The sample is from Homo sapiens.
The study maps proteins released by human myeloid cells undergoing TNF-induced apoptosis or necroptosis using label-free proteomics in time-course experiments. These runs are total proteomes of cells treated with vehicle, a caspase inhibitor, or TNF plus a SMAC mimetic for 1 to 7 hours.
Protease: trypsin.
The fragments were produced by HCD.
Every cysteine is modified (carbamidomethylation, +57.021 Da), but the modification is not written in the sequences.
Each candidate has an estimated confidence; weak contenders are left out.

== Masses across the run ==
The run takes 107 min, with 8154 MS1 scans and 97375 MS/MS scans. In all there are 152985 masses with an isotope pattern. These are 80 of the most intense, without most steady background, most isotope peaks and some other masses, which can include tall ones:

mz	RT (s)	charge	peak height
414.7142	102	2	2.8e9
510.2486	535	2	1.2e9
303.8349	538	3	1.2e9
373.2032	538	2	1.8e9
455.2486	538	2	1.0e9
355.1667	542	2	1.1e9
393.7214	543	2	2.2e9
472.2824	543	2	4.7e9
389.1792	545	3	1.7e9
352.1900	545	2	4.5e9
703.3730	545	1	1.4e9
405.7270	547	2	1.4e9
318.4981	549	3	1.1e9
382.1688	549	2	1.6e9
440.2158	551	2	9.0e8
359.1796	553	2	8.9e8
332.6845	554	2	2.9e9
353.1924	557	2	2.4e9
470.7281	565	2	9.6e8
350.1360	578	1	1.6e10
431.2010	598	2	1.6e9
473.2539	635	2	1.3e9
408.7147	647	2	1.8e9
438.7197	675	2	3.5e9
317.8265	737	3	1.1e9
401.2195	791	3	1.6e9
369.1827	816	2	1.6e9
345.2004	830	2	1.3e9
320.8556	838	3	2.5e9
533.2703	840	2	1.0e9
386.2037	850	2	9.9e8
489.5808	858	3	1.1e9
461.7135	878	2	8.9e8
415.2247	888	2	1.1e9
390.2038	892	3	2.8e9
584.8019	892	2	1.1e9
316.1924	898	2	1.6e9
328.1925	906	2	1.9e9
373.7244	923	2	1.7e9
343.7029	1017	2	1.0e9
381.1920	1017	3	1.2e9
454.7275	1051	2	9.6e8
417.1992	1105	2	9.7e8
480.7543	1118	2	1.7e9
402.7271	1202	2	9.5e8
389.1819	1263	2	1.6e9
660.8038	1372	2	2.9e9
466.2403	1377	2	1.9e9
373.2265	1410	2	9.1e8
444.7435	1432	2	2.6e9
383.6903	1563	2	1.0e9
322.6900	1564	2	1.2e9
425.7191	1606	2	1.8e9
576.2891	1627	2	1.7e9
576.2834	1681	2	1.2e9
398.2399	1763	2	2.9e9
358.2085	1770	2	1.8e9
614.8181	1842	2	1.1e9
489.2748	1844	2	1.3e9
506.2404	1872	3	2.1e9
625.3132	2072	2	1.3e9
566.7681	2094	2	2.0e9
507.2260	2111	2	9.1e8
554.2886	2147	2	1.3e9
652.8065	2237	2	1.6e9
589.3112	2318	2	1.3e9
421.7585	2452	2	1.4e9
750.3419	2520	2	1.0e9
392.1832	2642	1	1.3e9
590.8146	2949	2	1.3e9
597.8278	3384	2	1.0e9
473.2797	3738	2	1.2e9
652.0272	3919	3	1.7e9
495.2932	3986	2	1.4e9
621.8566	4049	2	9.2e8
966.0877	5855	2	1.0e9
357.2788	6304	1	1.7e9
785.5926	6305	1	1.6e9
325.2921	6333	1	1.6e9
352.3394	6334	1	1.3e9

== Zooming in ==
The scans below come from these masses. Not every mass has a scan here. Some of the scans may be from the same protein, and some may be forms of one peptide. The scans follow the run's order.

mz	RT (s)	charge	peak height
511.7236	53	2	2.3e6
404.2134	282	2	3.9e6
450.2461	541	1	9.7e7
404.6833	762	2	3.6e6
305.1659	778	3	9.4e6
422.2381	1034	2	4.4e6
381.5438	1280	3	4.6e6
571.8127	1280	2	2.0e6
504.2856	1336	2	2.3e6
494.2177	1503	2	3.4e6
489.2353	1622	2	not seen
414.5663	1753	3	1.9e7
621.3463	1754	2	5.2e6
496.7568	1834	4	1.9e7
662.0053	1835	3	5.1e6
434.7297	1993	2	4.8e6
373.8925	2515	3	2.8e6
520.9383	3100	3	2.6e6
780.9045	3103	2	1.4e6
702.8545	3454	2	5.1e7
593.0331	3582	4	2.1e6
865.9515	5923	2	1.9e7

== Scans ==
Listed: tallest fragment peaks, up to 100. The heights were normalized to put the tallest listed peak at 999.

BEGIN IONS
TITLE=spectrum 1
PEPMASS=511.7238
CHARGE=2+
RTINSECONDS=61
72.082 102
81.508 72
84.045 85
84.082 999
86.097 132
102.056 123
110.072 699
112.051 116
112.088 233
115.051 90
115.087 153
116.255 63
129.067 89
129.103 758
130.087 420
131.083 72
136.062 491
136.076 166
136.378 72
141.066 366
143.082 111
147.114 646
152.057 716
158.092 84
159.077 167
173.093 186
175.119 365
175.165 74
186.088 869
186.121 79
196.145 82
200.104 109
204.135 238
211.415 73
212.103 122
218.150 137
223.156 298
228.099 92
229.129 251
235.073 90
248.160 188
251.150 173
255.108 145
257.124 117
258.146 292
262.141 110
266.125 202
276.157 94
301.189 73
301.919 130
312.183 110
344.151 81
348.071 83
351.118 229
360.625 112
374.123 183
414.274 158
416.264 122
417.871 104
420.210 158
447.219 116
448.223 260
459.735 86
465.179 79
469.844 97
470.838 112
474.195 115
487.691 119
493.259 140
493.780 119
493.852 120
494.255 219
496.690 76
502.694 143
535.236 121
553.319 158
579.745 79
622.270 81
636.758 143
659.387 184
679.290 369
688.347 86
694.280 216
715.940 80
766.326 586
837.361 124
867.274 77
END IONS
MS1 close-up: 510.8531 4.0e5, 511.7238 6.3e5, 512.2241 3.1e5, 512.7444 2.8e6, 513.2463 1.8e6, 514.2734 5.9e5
Peaks accounted for:
- 147.114: y1+ +K
- 262.141: y2+ +D
- 420.210: y4+ +SA
- 535.236: y5+ +D
- 622.270: y6+ +S
- 679.290: y7+ +G
- 766.326: y8+ +S
- 837.361: y9+ +A
- 115.051: b2+ +GG
- 186.088: b3+ +A
- 257.124: b4+ +A
- 129.103: y1-H2O+
- 130.087: y1-NH3+
- 158.092: a3+
- 229.129: a4+
- 200.104: int. GAA
- 84.082: Imm-K-NH3
Potential peptides:
* GGAASGSDSADK, 0.99

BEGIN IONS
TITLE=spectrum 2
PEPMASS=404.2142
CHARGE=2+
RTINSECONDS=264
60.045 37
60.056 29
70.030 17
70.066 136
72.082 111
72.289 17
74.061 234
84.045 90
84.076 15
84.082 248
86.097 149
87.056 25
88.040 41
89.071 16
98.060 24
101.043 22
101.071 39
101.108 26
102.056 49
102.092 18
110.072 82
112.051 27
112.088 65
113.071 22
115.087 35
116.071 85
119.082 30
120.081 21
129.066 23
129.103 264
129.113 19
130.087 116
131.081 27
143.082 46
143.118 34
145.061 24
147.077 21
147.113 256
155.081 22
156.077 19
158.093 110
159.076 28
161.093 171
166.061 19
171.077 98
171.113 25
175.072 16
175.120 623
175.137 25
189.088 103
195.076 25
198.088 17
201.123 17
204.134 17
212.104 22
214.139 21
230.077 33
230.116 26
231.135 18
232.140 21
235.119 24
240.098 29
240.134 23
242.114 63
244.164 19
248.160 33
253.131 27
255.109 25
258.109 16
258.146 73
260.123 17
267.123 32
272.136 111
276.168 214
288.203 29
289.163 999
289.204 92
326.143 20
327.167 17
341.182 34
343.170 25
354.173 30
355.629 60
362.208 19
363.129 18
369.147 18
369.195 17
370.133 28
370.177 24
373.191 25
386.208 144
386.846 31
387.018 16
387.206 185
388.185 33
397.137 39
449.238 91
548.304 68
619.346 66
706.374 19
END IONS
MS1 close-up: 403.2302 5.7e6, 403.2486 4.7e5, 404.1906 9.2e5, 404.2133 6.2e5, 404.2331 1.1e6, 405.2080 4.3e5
Peaks accounted for:
- 147.113: y1+ +K
- 248.160: y2+ +T
- 362.208: y3+ +N
- 449.238: y4+ +S
- 548.304: y5+ +V
- 619.346: y6+ +A
- 706.374: y7+ +S
- 189.088: b2+ +TS
- 260.123: b3+ +A
- 129.103: y1-H2O+
- 130.087: y1-NH3+
- 231.135: y2-NH3+
- 171.077: b2-H2O+
- 242.114: b3-H2O+
- 341.182: b4-H2O+
- 74.061: a1+
- 161.093: a2+
- 240.134: int. SAV-H2O
- 258.146: int. SAV
- 60.045: Imm-S
- 72.082: Imm-V
- 84.082: Imm-K-NH3
- 87.056: Imm-N
- 101.108: Imm-K
Potential peptides:
* TSAVSNTK, 0.90

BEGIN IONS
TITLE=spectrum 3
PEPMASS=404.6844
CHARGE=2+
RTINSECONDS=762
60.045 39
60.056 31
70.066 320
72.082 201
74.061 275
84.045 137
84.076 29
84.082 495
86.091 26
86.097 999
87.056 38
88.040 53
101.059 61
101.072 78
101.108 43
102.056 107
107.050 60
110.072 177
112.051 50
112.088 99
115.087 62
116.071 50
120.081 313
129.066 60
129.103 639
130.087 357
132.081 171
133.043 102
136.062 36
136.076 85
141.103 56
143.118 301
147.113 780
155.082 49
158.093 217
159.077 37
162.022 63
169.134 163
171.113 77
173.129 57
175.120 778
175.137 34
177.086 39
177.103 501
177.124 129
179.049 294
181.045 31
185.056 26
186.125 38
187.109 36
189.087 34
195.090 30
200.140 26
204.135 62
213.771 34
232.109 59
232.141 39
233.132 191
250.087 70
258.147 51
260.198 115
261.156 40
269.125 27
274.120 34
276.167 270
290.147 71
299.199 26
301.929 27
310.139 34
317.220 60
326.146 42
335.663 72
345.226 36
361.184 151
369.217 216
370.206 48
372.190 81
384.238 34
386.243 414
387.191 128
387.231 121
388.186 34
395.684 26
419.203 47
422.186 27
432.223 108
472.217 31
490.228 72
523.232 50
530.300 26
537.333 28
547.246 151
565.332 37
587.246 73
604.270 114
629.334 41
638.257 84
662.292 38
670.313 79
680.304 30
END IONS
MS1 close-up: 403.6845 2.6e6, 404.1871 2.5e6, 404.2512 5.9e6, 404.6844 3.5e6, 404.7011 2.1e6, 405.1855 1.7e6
Peaks accounted for: no assignments
Potential peptides: unassigned

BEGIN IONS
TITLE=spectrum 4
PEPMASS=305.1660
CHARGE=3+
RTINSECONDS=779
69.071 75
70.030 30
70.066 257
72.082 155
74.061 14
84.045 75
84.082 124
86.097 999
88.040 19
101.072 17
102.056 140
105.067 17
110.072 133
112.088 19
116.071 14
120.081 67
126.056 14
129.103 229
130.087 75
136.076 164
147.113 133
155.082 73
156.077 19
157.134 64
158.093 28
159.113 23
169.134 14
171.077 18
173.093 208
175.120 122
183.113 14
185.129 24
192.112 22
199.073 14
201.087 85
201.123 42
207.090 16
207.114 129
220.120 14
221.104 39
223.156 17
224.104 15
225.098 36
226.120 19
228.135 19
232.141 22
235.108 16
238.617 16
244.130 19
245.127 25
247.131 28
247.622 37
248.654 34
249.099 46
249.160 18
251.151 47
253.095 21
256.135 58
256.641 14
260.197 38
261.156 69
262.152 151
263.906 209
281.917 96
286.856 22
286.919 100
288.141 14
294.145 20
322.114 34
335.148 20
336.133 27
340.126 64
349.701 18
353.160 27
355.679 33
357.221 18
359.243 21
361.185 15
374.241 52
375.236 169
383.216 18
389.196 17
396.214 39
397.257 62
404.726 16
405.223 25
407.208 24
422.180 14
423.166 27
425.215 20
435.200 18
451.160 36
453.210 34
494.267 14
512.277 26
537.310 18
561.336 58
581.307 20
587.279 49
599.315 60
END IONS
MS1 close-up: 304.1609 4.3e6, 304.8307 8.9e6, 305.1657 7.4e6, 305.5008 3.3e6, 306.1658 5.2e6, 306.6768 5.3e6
Peaks accounted for:
- 175.120: y1+ +R
- 262.152: y2+ +S
- 375.236: y3+ +L
- 561.336: y5+ +SV
- 349.701: y6++ +H
- 353.160: b3+ +SQH
- 158.093: y1-NH3+
- 245.127: y2-NH3+
- 357.221: y3-H2O+
- 404.726: y7-H2O++
- 199.073: b2-NH3+
- 335.148: b3-H2O+
- 336.133: b3-NH3+
- 422.180: b4-H2O+
- 423.166: b4-NH3+
- 361.185: b7-H2O++
- 72.082: Imm-V
- 84.045: Imm-Q-NH3
- 86.097: Imm-L/I
- 101.072: Imm-Q
- 110.072: Imm-H
- 112.088: Imm-R-NH3
Potential peptides:
* SQHSVLSR, 0.99

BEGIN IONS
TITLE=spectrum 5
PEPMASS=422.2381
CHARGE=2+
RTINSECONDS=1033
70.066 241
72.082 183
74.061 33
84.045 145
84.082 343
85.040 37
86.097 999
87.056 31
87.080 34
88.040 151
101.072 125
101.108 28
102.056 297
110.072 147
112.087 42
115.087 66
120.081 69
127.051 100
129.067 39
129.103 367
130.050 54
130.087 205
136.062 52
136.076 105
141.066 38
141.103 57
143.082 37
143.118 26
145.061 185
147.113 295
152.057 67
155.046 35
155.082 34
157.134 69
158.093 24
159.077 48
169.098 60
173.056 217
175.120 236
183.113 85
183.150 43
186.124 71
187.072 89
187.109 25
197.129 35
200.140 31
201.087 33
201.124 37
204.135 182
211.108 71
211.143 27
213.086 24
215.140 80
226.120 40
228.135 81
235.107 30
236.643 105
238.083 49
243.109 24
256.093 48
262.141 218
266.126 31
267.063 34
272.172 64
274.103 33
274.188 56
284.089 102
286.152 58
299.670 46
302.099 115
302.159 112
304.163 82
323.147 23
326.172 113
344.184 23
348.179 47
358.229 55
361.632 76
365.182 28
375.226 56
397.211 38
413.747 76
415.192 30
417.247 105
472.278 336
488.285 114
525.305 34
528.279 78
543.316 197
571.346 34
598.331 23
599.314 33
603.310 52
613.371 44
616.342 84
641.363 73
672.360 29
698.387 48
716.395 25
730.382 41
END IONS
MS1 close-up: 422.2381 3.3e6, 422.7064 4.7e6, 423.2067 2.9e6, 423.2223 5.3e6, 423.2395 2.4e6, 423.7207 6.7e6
Peaks accounted for:
- 175.120: y1+ +R
- 304.163: y2+ +E
- 417.247: y3+ +I
- 488.285: y4+ +A
- 616.342: y5+ +Q
- 730.382: y6+ +N
- 228.135: b2+ +LN
- 158.093: y1-NH3+
- 286.152: y2-H2O+
- 598.331: y5-H2O+
- 599.314: y5-NH3+
- 299.670: y5-H2O++
- 211.108: b2-NH3+
- 200.140: a2+
- 84.045: Imm-E-H2O
- 86.097: Imm-L/I
- 87.056: Imm-N
- 101.072: Imm-Q
- 102.056: Imm-E
- 112.087: Imm-R-NH3
Potential peptides:
* LNQAIER, 0.50
* LNQALER, 0.50

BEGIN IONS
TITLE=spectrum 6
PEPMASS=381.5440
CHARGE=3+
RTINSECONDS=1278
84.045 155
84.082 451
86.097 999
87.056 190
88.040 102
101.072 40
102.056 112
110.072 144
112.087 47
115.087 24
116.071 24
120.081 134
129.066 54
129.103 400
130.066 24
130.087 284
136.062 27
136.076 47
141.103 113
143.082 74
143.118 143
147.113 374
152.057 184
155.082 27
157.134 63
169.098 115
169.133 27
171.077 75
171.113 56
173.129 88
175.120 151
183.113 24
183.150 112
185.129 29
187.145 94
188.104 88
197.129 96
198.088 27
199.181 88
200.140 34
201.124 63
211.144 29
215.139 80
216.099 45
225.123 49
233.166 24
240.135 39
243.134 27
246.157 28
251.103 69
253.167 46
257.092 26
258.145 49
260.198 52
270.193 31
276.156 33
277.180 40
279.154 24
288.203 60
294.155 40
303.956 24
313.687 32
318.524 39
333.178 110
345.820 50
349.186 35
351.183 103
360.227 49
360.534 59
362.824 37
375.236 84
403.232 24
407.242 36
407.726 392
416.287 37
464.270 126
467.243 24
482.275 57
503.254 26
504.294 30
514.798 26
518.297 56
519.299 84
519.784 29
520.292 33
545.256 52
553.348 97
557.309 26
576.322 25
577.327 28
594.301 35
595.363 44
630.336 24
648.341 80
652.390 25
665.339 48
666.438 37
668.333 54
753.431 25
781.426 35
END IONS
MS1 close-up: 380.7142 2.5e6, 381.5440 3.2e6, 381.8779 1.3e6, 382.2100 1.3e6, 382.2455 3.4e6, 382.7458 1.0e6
Peaks accounted for:
- 147.113: y1+ +K
- 276.156: y2+ +E
- 333.178: y3+ +G
- 545.256: y5+ +PD
- 351.183: y6++ +R
- 407.726: y7++ +I
- 464.270: y8++ +L
- 514.798: y9++ +T
- 216.099: b2+ +NT
- 129.103: y1-H2O+
- 130.087: y1-NH3+
- 258.145: y2-H2O+
- 130.066: y2-NH3++
- 198.088: b2-H2O+
- 87.056: a1+
- 188.104: a2+
- 482.275: int. IRPD
- 84.045: Imm-E-H2O
- 84.082: Imm-K-NH3
- 86.097: Imm-L/I
- 88.040: Imm-D
- 102.056: Imm-E
- 112.087: Imm-R-NH3
Potential peptides:
* NTLIRPDGEK, 0.99

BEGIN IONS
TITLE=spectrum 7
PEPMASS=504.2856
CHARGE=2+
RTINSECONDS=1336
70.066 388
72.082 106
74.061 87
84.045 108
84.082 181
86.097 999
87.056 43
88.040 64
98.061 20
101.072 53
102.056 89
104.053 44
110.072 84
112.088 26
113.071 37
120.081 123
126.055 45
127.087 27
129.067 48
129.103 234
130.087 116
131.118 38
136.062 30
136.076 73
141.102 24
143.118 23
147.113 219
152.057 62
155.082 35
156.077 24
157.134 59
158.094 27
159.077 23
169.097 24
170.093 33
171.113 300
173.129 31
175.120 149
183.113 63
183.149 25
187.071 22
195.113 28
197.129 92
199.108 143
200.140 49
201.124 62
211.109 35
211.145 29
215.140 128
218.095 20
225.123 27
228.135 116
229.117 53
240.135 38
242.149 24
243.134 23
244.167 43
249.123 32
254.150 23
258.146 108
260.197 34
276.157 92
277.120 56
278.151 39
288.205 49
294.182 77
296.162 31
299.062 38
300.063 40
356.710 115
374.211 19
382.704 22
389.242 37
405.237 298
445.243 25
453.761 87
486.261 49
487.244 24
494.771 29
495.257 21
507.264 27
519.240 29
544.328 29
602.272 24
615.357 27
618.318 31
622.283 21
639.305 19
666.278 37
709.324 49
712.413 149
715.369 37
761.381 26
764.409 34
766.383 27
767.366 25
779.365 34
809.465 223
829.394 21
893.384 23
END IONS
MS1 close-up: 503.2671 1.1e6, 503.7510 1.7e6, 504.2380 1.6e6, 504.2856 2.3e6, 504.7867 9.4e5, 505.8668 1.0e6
Peaks accounted for:
- 175.120: y1+ +R
- 374.211: y3+ +AQ
- 544.328: y5+ +AV
- 615.357: y6+ +A
- 712.413: y7+ +P
- 356.710: y7++
- 809.465: y8+ +P
- 405.237: y8++
- 453.761: y9++ +P
- 199.108: b2+ +TP
- 296.162: b3+ +P
- 158.094: y1-NH3+
- 278.151: b3-H2O+
- 74.061: a1+
- 171.113: a2+
- 240.135: int. PAA
- 242.149: int. AAV
- 70.066: Imm-P
- 72.082: Imm-V
- 84.045: Imm-Q-NH3
- 101.072: Imm-Q
- 112.088: Imm-R-NH3
Potential peptides:
* TPPPAAVAQR, 0.99

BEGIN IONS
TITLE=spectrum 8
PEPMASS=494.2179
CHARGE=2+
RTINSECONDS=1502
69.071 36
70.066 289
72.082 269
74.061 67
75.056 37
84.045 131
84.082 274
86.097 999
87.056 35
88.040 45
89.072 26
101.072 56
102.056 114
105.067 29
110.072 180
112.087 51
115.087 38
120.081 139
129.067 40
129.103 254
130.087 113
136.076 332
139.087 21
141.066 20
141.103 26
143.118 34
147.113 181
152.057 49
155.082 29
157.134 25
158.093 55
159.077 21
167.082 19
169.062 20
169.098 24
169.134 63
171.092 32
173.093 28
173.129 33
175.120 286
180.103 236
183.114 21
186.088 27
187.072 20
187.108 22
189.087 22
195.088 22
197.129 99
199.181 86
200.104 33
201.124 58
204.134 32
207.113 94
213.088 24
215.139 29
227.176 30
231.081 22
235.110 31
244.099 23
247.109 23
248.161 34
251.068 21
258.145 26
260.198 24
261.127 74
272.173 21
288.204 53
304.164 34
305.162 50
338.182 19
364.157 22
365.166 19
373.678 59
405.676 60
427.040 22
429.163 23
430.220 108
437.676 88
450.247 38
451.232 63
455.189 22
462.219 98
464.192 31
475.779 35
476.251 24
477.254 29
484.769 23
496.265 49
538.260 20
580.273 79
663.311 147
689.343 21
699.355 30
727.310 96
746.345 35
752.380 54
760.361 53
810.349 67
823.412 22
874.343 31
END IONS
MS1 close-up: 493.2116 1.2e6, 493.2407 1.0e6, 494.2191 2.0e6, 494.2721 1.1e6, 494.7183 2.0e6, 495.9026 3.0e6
Peaks accounted for:
- 175.120: y1+ +R
- 304.164: y2+ +E
- 451.232: y3+ +F
- 580.273: y4+ +E
- 727.310: y5+ +M(ox)
- 364.157: y5++
- 874.343: y6+ +M(ox)
- 437.676: y6++
- 261.127: b2+ +IM(ox)
- 158.093: y1-NH3+
- 663.311: y5-CH4SO+
- 810.349: y6-CH4SO+
- 405.676: y6-CH4SO++
- 429.163: y6-NH3++
- 197.129: b2-CH4SO+
- 462.219: p-CH4SO++
- 84.045: Imm-E-H2O
- 86.097: Imm-L/I
- 102.056: Imm-E
- 112.087: Imm-R-NH3
- 120.081: Imm-F
Potential peptides:
* IM(ox)M(ox)EFER, 0.99

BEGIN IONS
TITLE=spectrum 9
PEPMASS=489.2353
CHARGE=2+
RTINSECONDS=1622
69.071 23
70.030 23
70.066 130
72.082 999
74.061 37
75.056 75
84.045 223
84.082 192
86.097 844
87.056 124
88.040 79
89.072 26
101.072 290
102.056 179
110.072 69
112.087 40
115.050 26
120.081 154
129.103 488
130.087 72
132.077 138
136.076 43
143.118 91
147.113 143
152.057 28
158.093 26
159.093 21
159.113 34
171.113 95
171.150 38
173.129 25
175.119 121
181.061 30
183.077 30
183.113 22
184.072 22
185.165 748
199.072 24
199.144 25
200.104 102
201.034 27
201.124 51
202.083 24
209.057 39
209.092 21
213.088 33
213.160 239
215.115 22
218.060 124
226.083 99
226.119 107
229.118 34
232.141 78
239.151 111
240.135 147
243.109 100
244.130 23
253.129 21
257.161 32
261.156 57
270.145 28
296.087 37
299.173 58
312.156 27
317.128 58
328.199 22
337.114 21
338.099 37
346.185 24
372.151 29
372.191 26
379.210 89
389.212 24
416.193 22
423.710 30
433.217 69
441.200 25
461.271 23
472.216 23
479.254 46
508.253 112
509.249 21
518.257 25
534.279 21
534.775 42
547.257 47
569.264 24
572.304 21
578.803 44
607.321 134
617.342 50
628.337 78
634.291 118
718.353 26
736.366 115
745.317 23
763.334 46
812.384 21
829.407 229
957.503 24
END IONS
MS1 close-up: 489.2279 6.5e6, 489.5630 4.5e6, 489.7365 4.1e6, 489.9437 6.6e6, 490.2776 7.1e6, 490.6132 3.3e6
Peaks accounted for: no assignments
Potential peptides: unknown
Several fragments fit a peptide of similar m/z: GCVVTSVESNSNGR (3+, m/z 489.23): y1+ 175.119, b2+ 218.060, y2+ 232.141, b3+ 317.128, y3+ 346.185, y4+ 433.217, y5+ 547.257, y6+ 634.291, y7+ 763.334

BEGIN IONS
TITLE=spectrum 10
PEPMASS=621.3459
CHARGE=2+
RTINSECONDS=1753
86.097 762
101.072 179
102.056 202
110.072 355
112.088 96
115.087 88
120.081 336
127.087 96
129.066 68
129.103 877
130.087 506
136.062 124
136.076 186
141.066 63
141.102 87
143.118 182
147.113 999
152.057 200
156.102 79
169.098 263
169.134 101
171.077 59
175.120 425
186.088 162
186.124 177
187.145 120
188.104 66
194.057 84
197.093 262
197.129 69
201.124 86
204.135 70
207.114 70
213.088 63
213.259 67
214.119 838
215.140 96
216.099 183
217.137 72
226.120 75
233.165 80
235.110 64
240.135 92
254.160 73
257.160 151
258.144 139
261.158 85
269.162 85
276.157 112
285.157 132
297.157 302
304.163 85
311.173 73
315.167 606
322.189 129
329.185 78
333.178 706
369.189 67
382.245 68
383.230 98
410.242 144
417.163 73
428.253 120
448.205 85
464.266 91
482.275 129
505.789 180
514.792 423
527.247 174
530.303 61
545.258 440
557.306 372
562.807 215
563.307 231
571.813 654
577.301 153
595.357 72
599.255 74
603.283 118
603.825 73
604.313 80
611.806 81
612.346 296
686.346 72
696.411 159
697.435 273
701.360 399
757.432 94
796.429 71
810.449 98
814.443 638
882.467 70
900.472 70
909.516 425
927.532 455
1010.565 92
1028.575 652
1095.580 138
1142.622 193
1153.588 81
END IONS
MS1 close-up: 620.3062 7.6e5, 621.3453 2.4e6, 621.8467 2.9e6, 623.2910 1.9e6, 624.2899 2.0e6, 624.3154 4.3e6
Compared with scan 6, this peptide measures about 99.07 Da heavier. Recurring here: scan 6's y1+, y2+, y3+, y5+, y8++ and y9++. Moved by the same mass: scan 6's b2+ to 315.167 (b3+ here).
Peaks accounted for:
- 147.113: y1+ +K
- 276.157: y2+ +E
- 333.178: y3+ +G
- 448.205: y4+ +D
- 545.258: y5+ +P
- 701.360: y6+ +R
- 814.443: y7+ +I
- 927.532: y8+ +L
- 464.266: y8++
- 1028.575: y9+ +T
- 514.792: y9++
- 1142.622: y10+ +N
- 571.813: y10++
- 214.119: b2+ +VN
- 315.167: b3+ +T
- 428.253: b4+ +L
- 697.435: b6+ +IR
- 909.516: b8+ +PD
- 1095.580: b10+ +GE
- 129.103: y1-H2O+
- 130.087: y1-NH3+
- 258.144: y2-H2O+
- 527.247: y5-H2O+
- 796.429: y7-H2O+
- 1010.565: y9-H2O+
- 505.789: y9-H2O++
- 562.807: y10-H2O++
- 197.093: b2-NH3+
- 297.157: b3-H2O+
- 410.242: b4-H2O+
- 186.124: a2+
- 612.346: p-H2O++
- 187.145: int. TL-CO
- 188.104: int. NT-CO
- 197.129: int. TL-H2O
- 213.088: int. PD
- 215.140: int. TL
- 216.099: int. NT
- 254.160: int. RP
- 311.173: int. NTL-H2O
- 329.185: int. NTL
- 369.189: int. RPD
- 482.275: int. IRPD
- 86.097: Imm-L/I
- 102.056: Imm-E
- 112.088: Imm-R-NH3
- 563.307: y10-H2O++ isotope
Potential peptides:
* VNTLIRPDGEK, 0.99

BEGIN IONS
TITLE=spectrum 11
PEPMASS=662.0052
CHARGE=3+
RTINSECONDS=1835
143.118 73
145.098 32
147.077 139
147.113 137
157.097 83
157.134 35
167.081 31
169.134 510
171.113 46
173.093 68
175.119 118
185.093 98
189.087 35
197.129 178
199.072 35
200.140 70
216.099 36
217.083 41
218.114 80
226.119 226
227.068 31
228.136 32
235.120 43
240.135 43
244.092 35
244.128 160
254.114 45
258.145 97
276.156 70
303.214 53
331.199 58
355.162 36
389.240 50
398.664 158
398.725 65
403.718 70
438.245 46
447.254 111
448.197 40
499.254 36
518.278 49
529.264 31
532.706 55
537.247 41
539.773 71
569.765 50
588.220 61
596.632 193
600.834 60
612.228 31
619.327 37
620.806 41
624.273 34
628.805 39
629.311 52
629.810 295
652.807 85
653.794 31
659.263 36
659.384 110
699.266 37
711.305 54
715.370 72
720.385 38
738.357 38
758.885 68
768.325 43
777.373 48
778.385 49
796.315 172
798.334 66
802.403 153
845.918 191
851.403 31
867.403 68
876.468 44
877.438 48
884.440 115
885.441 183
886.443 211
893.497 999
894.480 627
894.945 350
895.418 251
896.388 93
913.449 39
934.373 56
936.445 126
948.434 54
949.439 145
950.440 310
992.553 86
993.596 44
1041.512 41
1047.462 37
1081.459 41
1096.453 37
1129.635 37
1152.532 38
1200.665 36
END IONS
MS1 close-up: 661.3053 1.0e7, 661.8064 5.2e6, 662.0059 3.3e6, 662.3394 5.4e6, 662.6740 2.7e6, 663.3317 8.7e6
Peaks accounted for:
- 175.119: y1+ +R
- 659.384: y6+
- 398.725: y7++ +H
- 893.497: y8+ +P
- 447.254: y8++
- 1129.635: y10+ +HV
- 1200.665: y11+ +A
- 600.834: y11++
- 715.370: y14++ +GGD
- 758.885: y15++ +S
- 802.403: y16++ +S
- 845.918: y17++ +S
- 596.632: y18+++ +P
- 197.129: b2+ +PV
- 876.468: y8-NH3+
- 438.245: y8-H2O++
- 885.441: y18-H2O++
- 169.134: a2+
- 244.092: int. GDA
Potential peptides:
* PVPSSSGGDAHVPHGSQVIR, 0.99

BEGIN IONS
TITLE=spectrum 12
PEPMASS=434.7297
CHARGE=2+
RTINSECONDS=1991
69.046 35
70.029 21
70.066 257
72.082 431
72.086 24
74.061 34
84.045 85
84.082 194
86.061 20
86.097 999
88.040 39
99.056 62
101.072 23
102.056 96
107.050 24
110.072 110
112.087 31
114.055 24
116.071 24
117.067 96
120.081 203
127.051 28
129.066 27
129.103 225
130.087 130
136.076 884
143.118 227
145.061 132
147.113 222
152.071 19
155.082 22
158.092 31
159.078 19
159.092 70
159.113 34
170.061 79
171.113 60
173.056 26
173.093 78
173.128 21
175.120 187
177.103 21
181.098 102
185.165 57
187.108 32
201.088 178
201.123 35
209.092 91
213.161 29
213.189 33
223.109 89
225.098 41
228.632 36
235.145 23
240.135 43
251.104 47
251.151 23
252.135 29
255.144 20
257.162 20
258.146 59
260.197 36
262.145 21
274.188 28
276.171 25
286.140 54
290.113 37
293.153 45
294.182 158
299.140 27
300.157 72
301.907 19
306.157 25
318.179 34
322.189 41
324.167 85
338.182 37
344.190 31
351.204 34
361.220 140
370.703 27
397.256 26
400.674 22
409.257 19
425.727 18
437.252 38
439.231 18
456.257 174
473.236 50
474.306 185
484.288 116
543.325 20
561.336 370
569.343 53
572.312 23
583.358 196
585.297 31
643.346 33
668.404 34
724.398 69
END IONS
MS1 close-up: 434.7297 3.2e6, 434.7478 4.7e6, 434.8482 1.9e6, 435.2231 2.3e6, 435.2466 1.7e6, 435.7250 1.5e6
Peaks accounted for:
- 175.120: y1+ +R
- 274.188: y2+ +V
- 361.220: y3+ +S
- 474.306: y4+ +L
- 561.336: y5+ +S
- 724.398: y6+ +Y
- 145.061: b2+ +GS
- 158.092: y1-NH3+
- 257.162: y2-NH3+
- 344.190: y3-NH3+
- 543.325: y5-H2O+
- 127.051: b2-H2O+
- 290.113: b3-H2O+
- 117.067: a2+
- 425.727: p-H2O++
- 159.113: int. SV-CO
- 173.128: int. SL-CO
- 187.108: int. SV
- 201.123: int. SL
- 223.109: int. SY-CO
- 251.104: int. SY
- 72.082: Imm-V
- 86.097: Imm-L/I
- 112.087: Imm-R-NH3
- 136.076: Imm-Y
Potential peptides:
* GSYSLSVR, 0.99

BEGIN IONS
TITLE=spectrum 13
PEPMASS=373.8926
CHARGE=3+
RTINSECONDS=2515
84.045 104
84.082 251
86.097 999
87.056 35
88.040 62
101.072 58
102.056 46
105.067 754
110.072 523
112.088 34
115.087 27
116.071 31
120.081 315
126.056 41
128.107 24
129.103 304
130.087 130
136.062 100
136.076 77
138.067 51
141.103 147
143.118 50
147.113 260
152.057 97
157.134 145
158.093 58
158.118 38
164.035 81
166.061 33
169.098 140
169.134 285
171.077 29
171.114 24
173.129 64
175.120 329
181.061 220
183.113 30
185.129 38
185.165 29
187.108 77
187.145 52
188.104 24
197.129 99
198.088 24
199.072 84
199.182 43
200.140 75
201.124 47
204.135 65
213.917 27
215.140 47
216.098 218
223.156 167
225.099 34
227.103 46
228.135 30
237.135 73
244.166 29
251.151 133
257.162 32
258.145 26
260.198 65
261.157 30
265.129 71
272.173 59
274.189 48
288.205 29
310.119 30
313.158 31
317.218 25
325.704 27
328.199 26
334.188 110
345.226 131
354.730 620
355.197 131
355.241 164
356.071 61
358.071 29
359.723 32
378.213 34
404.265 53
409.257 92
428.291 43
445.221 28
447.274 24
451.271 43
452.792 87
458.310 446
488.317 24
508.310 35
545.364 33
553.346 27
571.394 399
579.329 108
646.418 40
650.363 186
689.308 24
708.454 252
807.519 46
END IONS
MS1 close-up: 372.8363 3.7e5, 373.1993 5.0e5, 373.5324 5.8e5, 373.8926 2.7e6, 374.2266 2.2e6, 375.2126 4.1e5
Peaks accounted for:
- 175.120: y1+ +R
- 274.189: y2+ +V
- 345.226: y3+ +A
- 458.310: y4+ +L
- 571.394: y5+ +I
- 708.454: y6+ +H
- 354.730: y6++
- 807.519: y7+ +V
- 404.265: y7++
- 452.792: y8++ +P
- 216.098: b2+ +SQ
- 158.093: y1-NH3+
- 257.162: y2-NH3+
- 328.199: y3-NH3+
- 508.310: y9-NH3++
- 198.088: b2-H2O+
- 199.072: b2-NH3+
- 188.104: a2+
- 334.188: int. PVH
- 447.274: int. PVHI
- 84.045: Imm-Q-NH3
- 86.097: Imm-L/I
- 101.072: Imm-Q
- 110.072: Imm-H
- 112.088: Imm-R-NH3
Potential peptides:
* SQPVHILAVR, 0.99

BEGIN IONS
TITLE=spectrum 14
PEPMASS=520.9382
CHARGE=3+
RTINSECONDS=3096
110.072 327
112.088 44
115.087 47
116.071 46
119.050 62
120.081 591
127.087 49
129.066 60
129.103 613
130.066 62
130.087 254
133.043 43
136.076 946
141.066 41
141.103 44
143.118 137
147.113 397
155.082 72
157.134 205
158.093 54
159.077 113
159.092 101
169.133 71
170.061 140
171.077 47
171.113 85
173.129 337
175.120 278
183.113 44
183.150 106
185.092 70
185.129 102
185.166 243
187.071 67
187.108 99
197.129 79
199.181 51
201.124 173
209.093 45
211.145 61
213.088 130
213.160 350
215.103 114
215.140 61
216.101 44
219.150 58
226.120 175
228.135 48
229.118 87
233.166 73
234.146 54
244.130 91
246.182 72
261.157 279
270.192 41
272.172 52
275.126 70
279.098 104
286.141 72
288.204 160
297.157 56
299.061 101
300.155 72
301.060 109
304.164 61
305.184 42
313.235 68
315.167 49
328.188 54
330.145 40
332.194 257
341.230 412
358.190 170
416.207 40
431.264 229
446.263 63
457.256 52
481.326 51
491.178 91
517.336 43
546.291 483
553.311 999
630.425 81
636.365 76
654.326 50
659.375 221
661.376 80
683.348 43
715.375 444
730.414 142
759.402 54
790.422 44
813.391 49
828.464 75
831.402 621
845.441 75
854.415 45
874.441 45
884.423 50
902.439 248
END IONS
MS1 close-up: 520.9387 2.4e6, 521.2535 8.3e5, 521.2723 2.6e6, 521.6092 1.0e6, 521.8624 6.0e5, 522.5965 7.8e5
Peaks accounted for:
- 147.113: y1+ +K
- 261.157: y2+ +N
- 332.194: y3+ +A
- 431.264: y4+ +V
- 546.291: y5+ +D
- 659.375: y6+ +L
- 730.414: y7+ +A
- 845.441: y8+ +D
- 270.192: b2+ +RL
- 341.230: b3+ +A
- 553.311: b5+ +PD
- 831.402: b7+ +YD
- 416.207: b7++
- 902.439: b8+ +A
- 129.103: y1-H2O+
- 130.087: y1-NH3+
- 244.130: y2-NH3+
- 315.167: y3-NH3+
- 127.087: b2-NH3++
- 813.391: b7-H2O+
- 884.423: b8-H2O+
- 313.235: a3+
- 874.441: a8+
- 143.118: int. VA-CO
- 157.134: int. LA-CO
- 159.077: int. DA-CO
- 171.113: int. VA
- 185.092: int. PD-CO
- 185.129: int. LA
- 187.071: int. DA
- 187.108: int. DV-CO
- 201.124: int. LD-CO
- 213.088: int. PD
- 215.103: int. DV
- 229.118: int. LD
- 279.098: int. DY
- 286.141: int. DVA
- 300.155: int. DAL
- 328.188: int. LDV
- 491.178: int. PDYD
- 112.088: Imm-R-NH3
- 136.076: Imm-Y
Potential peptides:
* RLAPDYDALDVANK, 0.99

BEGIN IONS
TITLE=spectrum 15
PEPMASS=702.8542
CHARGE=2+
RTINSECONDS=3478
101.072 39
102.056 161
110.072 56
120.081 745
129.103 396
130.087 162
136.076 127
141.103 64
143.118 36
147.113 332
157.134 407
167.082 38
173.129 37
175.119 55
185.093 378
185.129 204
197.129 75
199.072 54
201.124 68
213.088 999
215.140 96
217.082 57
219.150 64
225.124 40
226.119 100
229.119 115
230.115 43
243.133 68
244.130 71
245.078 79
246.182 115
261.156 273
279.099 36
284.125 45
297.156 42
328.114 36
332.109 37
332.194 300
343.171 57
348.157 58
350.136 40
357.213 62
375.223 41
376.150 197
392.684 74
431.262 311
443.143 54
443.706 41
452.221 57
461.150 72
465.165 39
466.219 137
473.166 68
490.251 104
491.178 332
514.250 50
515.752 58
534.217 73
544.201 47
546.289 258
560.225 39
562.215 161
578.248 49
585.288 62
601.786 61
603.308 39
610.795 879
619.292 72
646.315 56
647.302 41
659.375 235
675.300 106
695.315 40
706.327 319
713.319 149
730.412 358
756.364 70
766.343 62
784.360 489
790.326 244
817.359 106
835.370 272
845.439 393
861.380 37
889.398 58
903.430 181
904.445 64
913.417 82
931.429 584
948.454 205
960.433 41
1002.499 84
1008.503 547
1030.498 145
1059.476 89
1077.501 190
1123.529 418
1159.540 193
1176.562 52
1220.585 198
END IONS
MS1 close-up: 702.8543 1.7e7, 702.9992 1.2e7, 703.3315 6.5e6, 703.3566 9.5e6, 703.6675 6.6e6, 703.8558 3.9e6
Compared with scan 14, the neutral mass is about 156.10 Da lighter. Recurring here: that scan's y1+, y2+, y3+, y4+, y5+, y6+, y7+ and y8+. Moved by the same mass: scan 14's b3+ to 185.129 (b2+ here), b7+ to 675.300 (b6+ here).
Peaks accounted for:
- 147.113: y1+ +K
- 261.156: y2+ +N
- 332.194: y3+ +A
- 431.262: y4+ +V
- 546.289: y5+ +D
- 659.375: y6+ +L
- 730.412: y7+ +A
- 845.439: y8+ +D
- 1008.503: y9+ +Y
- 1123.529: y10+ +D
- 1220.585: y11+ +P
- 610.795: y11++
- 646.315: y12++ +A
- 185.129: b2+ +LA
- 675.300: b6+
- 129.103: y1-H2O+
- 130.087: y1-NH3+
- 244.130: y2-NH3+
- 601.786: y11-H2O++
- 157.134: a2+
- 647.302: a6+
- 284.125: int. APD
- 350.136: int. YDA
- 376.150: int. PDY
- 465.165: int. DYDA
- 491.178: int. PDYD
- 562.215: int. PDYDA
- 136.076: Imm-Y
Potential peptides:
* LAPDYDALDVANK, 0.99

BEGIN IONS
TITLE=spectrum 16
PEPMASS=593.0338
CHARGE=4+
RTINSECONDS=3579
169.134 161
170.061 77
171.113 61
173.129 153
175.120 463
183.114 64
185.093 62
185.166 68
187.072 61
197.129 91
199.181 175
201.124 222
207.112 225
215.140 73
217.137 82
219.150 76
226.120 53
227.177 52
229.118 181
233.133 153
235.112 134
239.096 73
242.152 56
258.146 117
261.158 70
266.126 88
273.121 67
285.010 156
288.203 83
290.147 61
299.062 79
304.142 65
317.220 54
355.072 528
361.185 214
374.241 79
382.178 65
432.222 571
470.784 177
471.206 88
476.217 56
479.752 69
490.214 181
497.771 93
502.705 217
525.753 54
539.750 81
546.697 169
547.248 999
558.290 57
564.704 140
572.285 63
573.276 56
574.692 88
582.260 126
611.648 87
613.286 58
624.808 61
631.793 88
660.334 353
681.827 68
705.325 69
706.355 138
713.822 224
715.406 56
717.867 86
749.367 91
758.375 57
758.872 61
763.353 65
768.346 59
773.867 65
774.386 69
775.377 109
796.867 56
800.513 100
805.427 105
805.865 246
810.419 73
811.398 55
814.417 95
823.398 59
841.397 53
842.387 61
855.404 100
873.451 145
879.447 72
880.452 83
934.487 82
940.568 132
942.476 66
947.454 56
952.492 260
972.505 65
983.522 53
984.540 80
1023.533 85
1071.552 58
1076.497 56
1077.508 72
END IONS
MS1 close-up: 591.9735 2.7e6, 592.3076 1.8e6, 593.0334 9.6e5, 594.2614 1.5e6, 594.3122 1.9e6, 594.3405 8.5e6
Peaks accounted for:
- 175.120: y1+ +R
- 290.147: y2+ +D
- 361.185: y3+ +A
- 432.222: y4+ +A
- 547.248: y5+ +D
- 660.334: y6+ +L
- 873.451: y9+ +GGV
- 185.093: b2+ +SP
- 582.260: b11++
- 631.793: b12++ +V
- 705.325: b13++ +F
- 805.865: b16++ +SGG
- 855.404: b17++ +V
- 273.121: y2-NH3+
- 942.476: y10-H2O+
- 304.142: b3-H2O+
- 768.346: b15-H2O++
- 796.867: b16-H2O++
- 226.120: int. PGA
- 266.126: int. GAH
Potential peptides:
* SPHQGFM(ox)PGAHVFSGGVLDAADR, 0.99

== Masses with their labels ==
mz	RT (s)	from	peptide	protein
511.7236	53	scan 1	GGAASGSDSADK	PIN4
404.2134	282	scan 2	TSAVSNTK	-
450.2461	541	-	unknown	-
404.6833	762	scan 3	unknown	-
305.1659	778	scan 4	SQHSVLSR	STX3
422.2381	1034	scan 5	LNQAIER (I or L uncertain)	NDE1 (or a close relative)
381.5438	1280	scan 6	NTLIRPDGEK	RPL23A
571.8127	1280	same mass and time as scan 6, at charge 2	NTLIRPDGEK	RPL23A
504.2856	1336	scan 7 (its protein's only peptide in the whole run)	TPPPAAVAQR	TJAP1 (rests on one peptide)
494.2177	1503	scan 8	IM(ox)M(ox)EFER	CHMP2A
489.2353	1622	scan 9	unknown	-
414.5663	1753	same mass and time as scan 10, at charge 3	VNTLIRPDGEK	RPL23A
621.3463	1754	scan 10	VNTLIRPDGEK	RPL23A
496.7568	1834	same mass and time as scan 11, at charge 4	PVPSSSGGDAHVPHGSQVIR	PITRM1
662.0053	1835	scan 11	PVPSSSGGDAHVPHGSQVIR	PITRM1
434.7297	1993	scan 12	GSYSLSVR	HCK (or a close relative)
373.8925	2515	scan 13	SQPVHILAVR	GRB10
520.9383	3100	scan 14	RLAPDYDALDVANK	RPL23A
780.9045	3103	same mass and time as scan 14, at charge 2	RLAPDYDALDVANK	RPL23A
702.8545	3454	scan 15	LAPDYDALDVANK	RPL23A
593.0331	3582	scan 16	SPHQGFM(ox)PGAHVFSGGVLDAADR	NUDT19
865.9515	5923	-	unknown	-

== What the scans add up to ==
- Scans 6, 10, 14 and 15: 4 peptides of Large ribosomal subunit protein uL23 (RPL23A, P62750). These scans cover residues 124-134 and 139-152 of its 156 residues.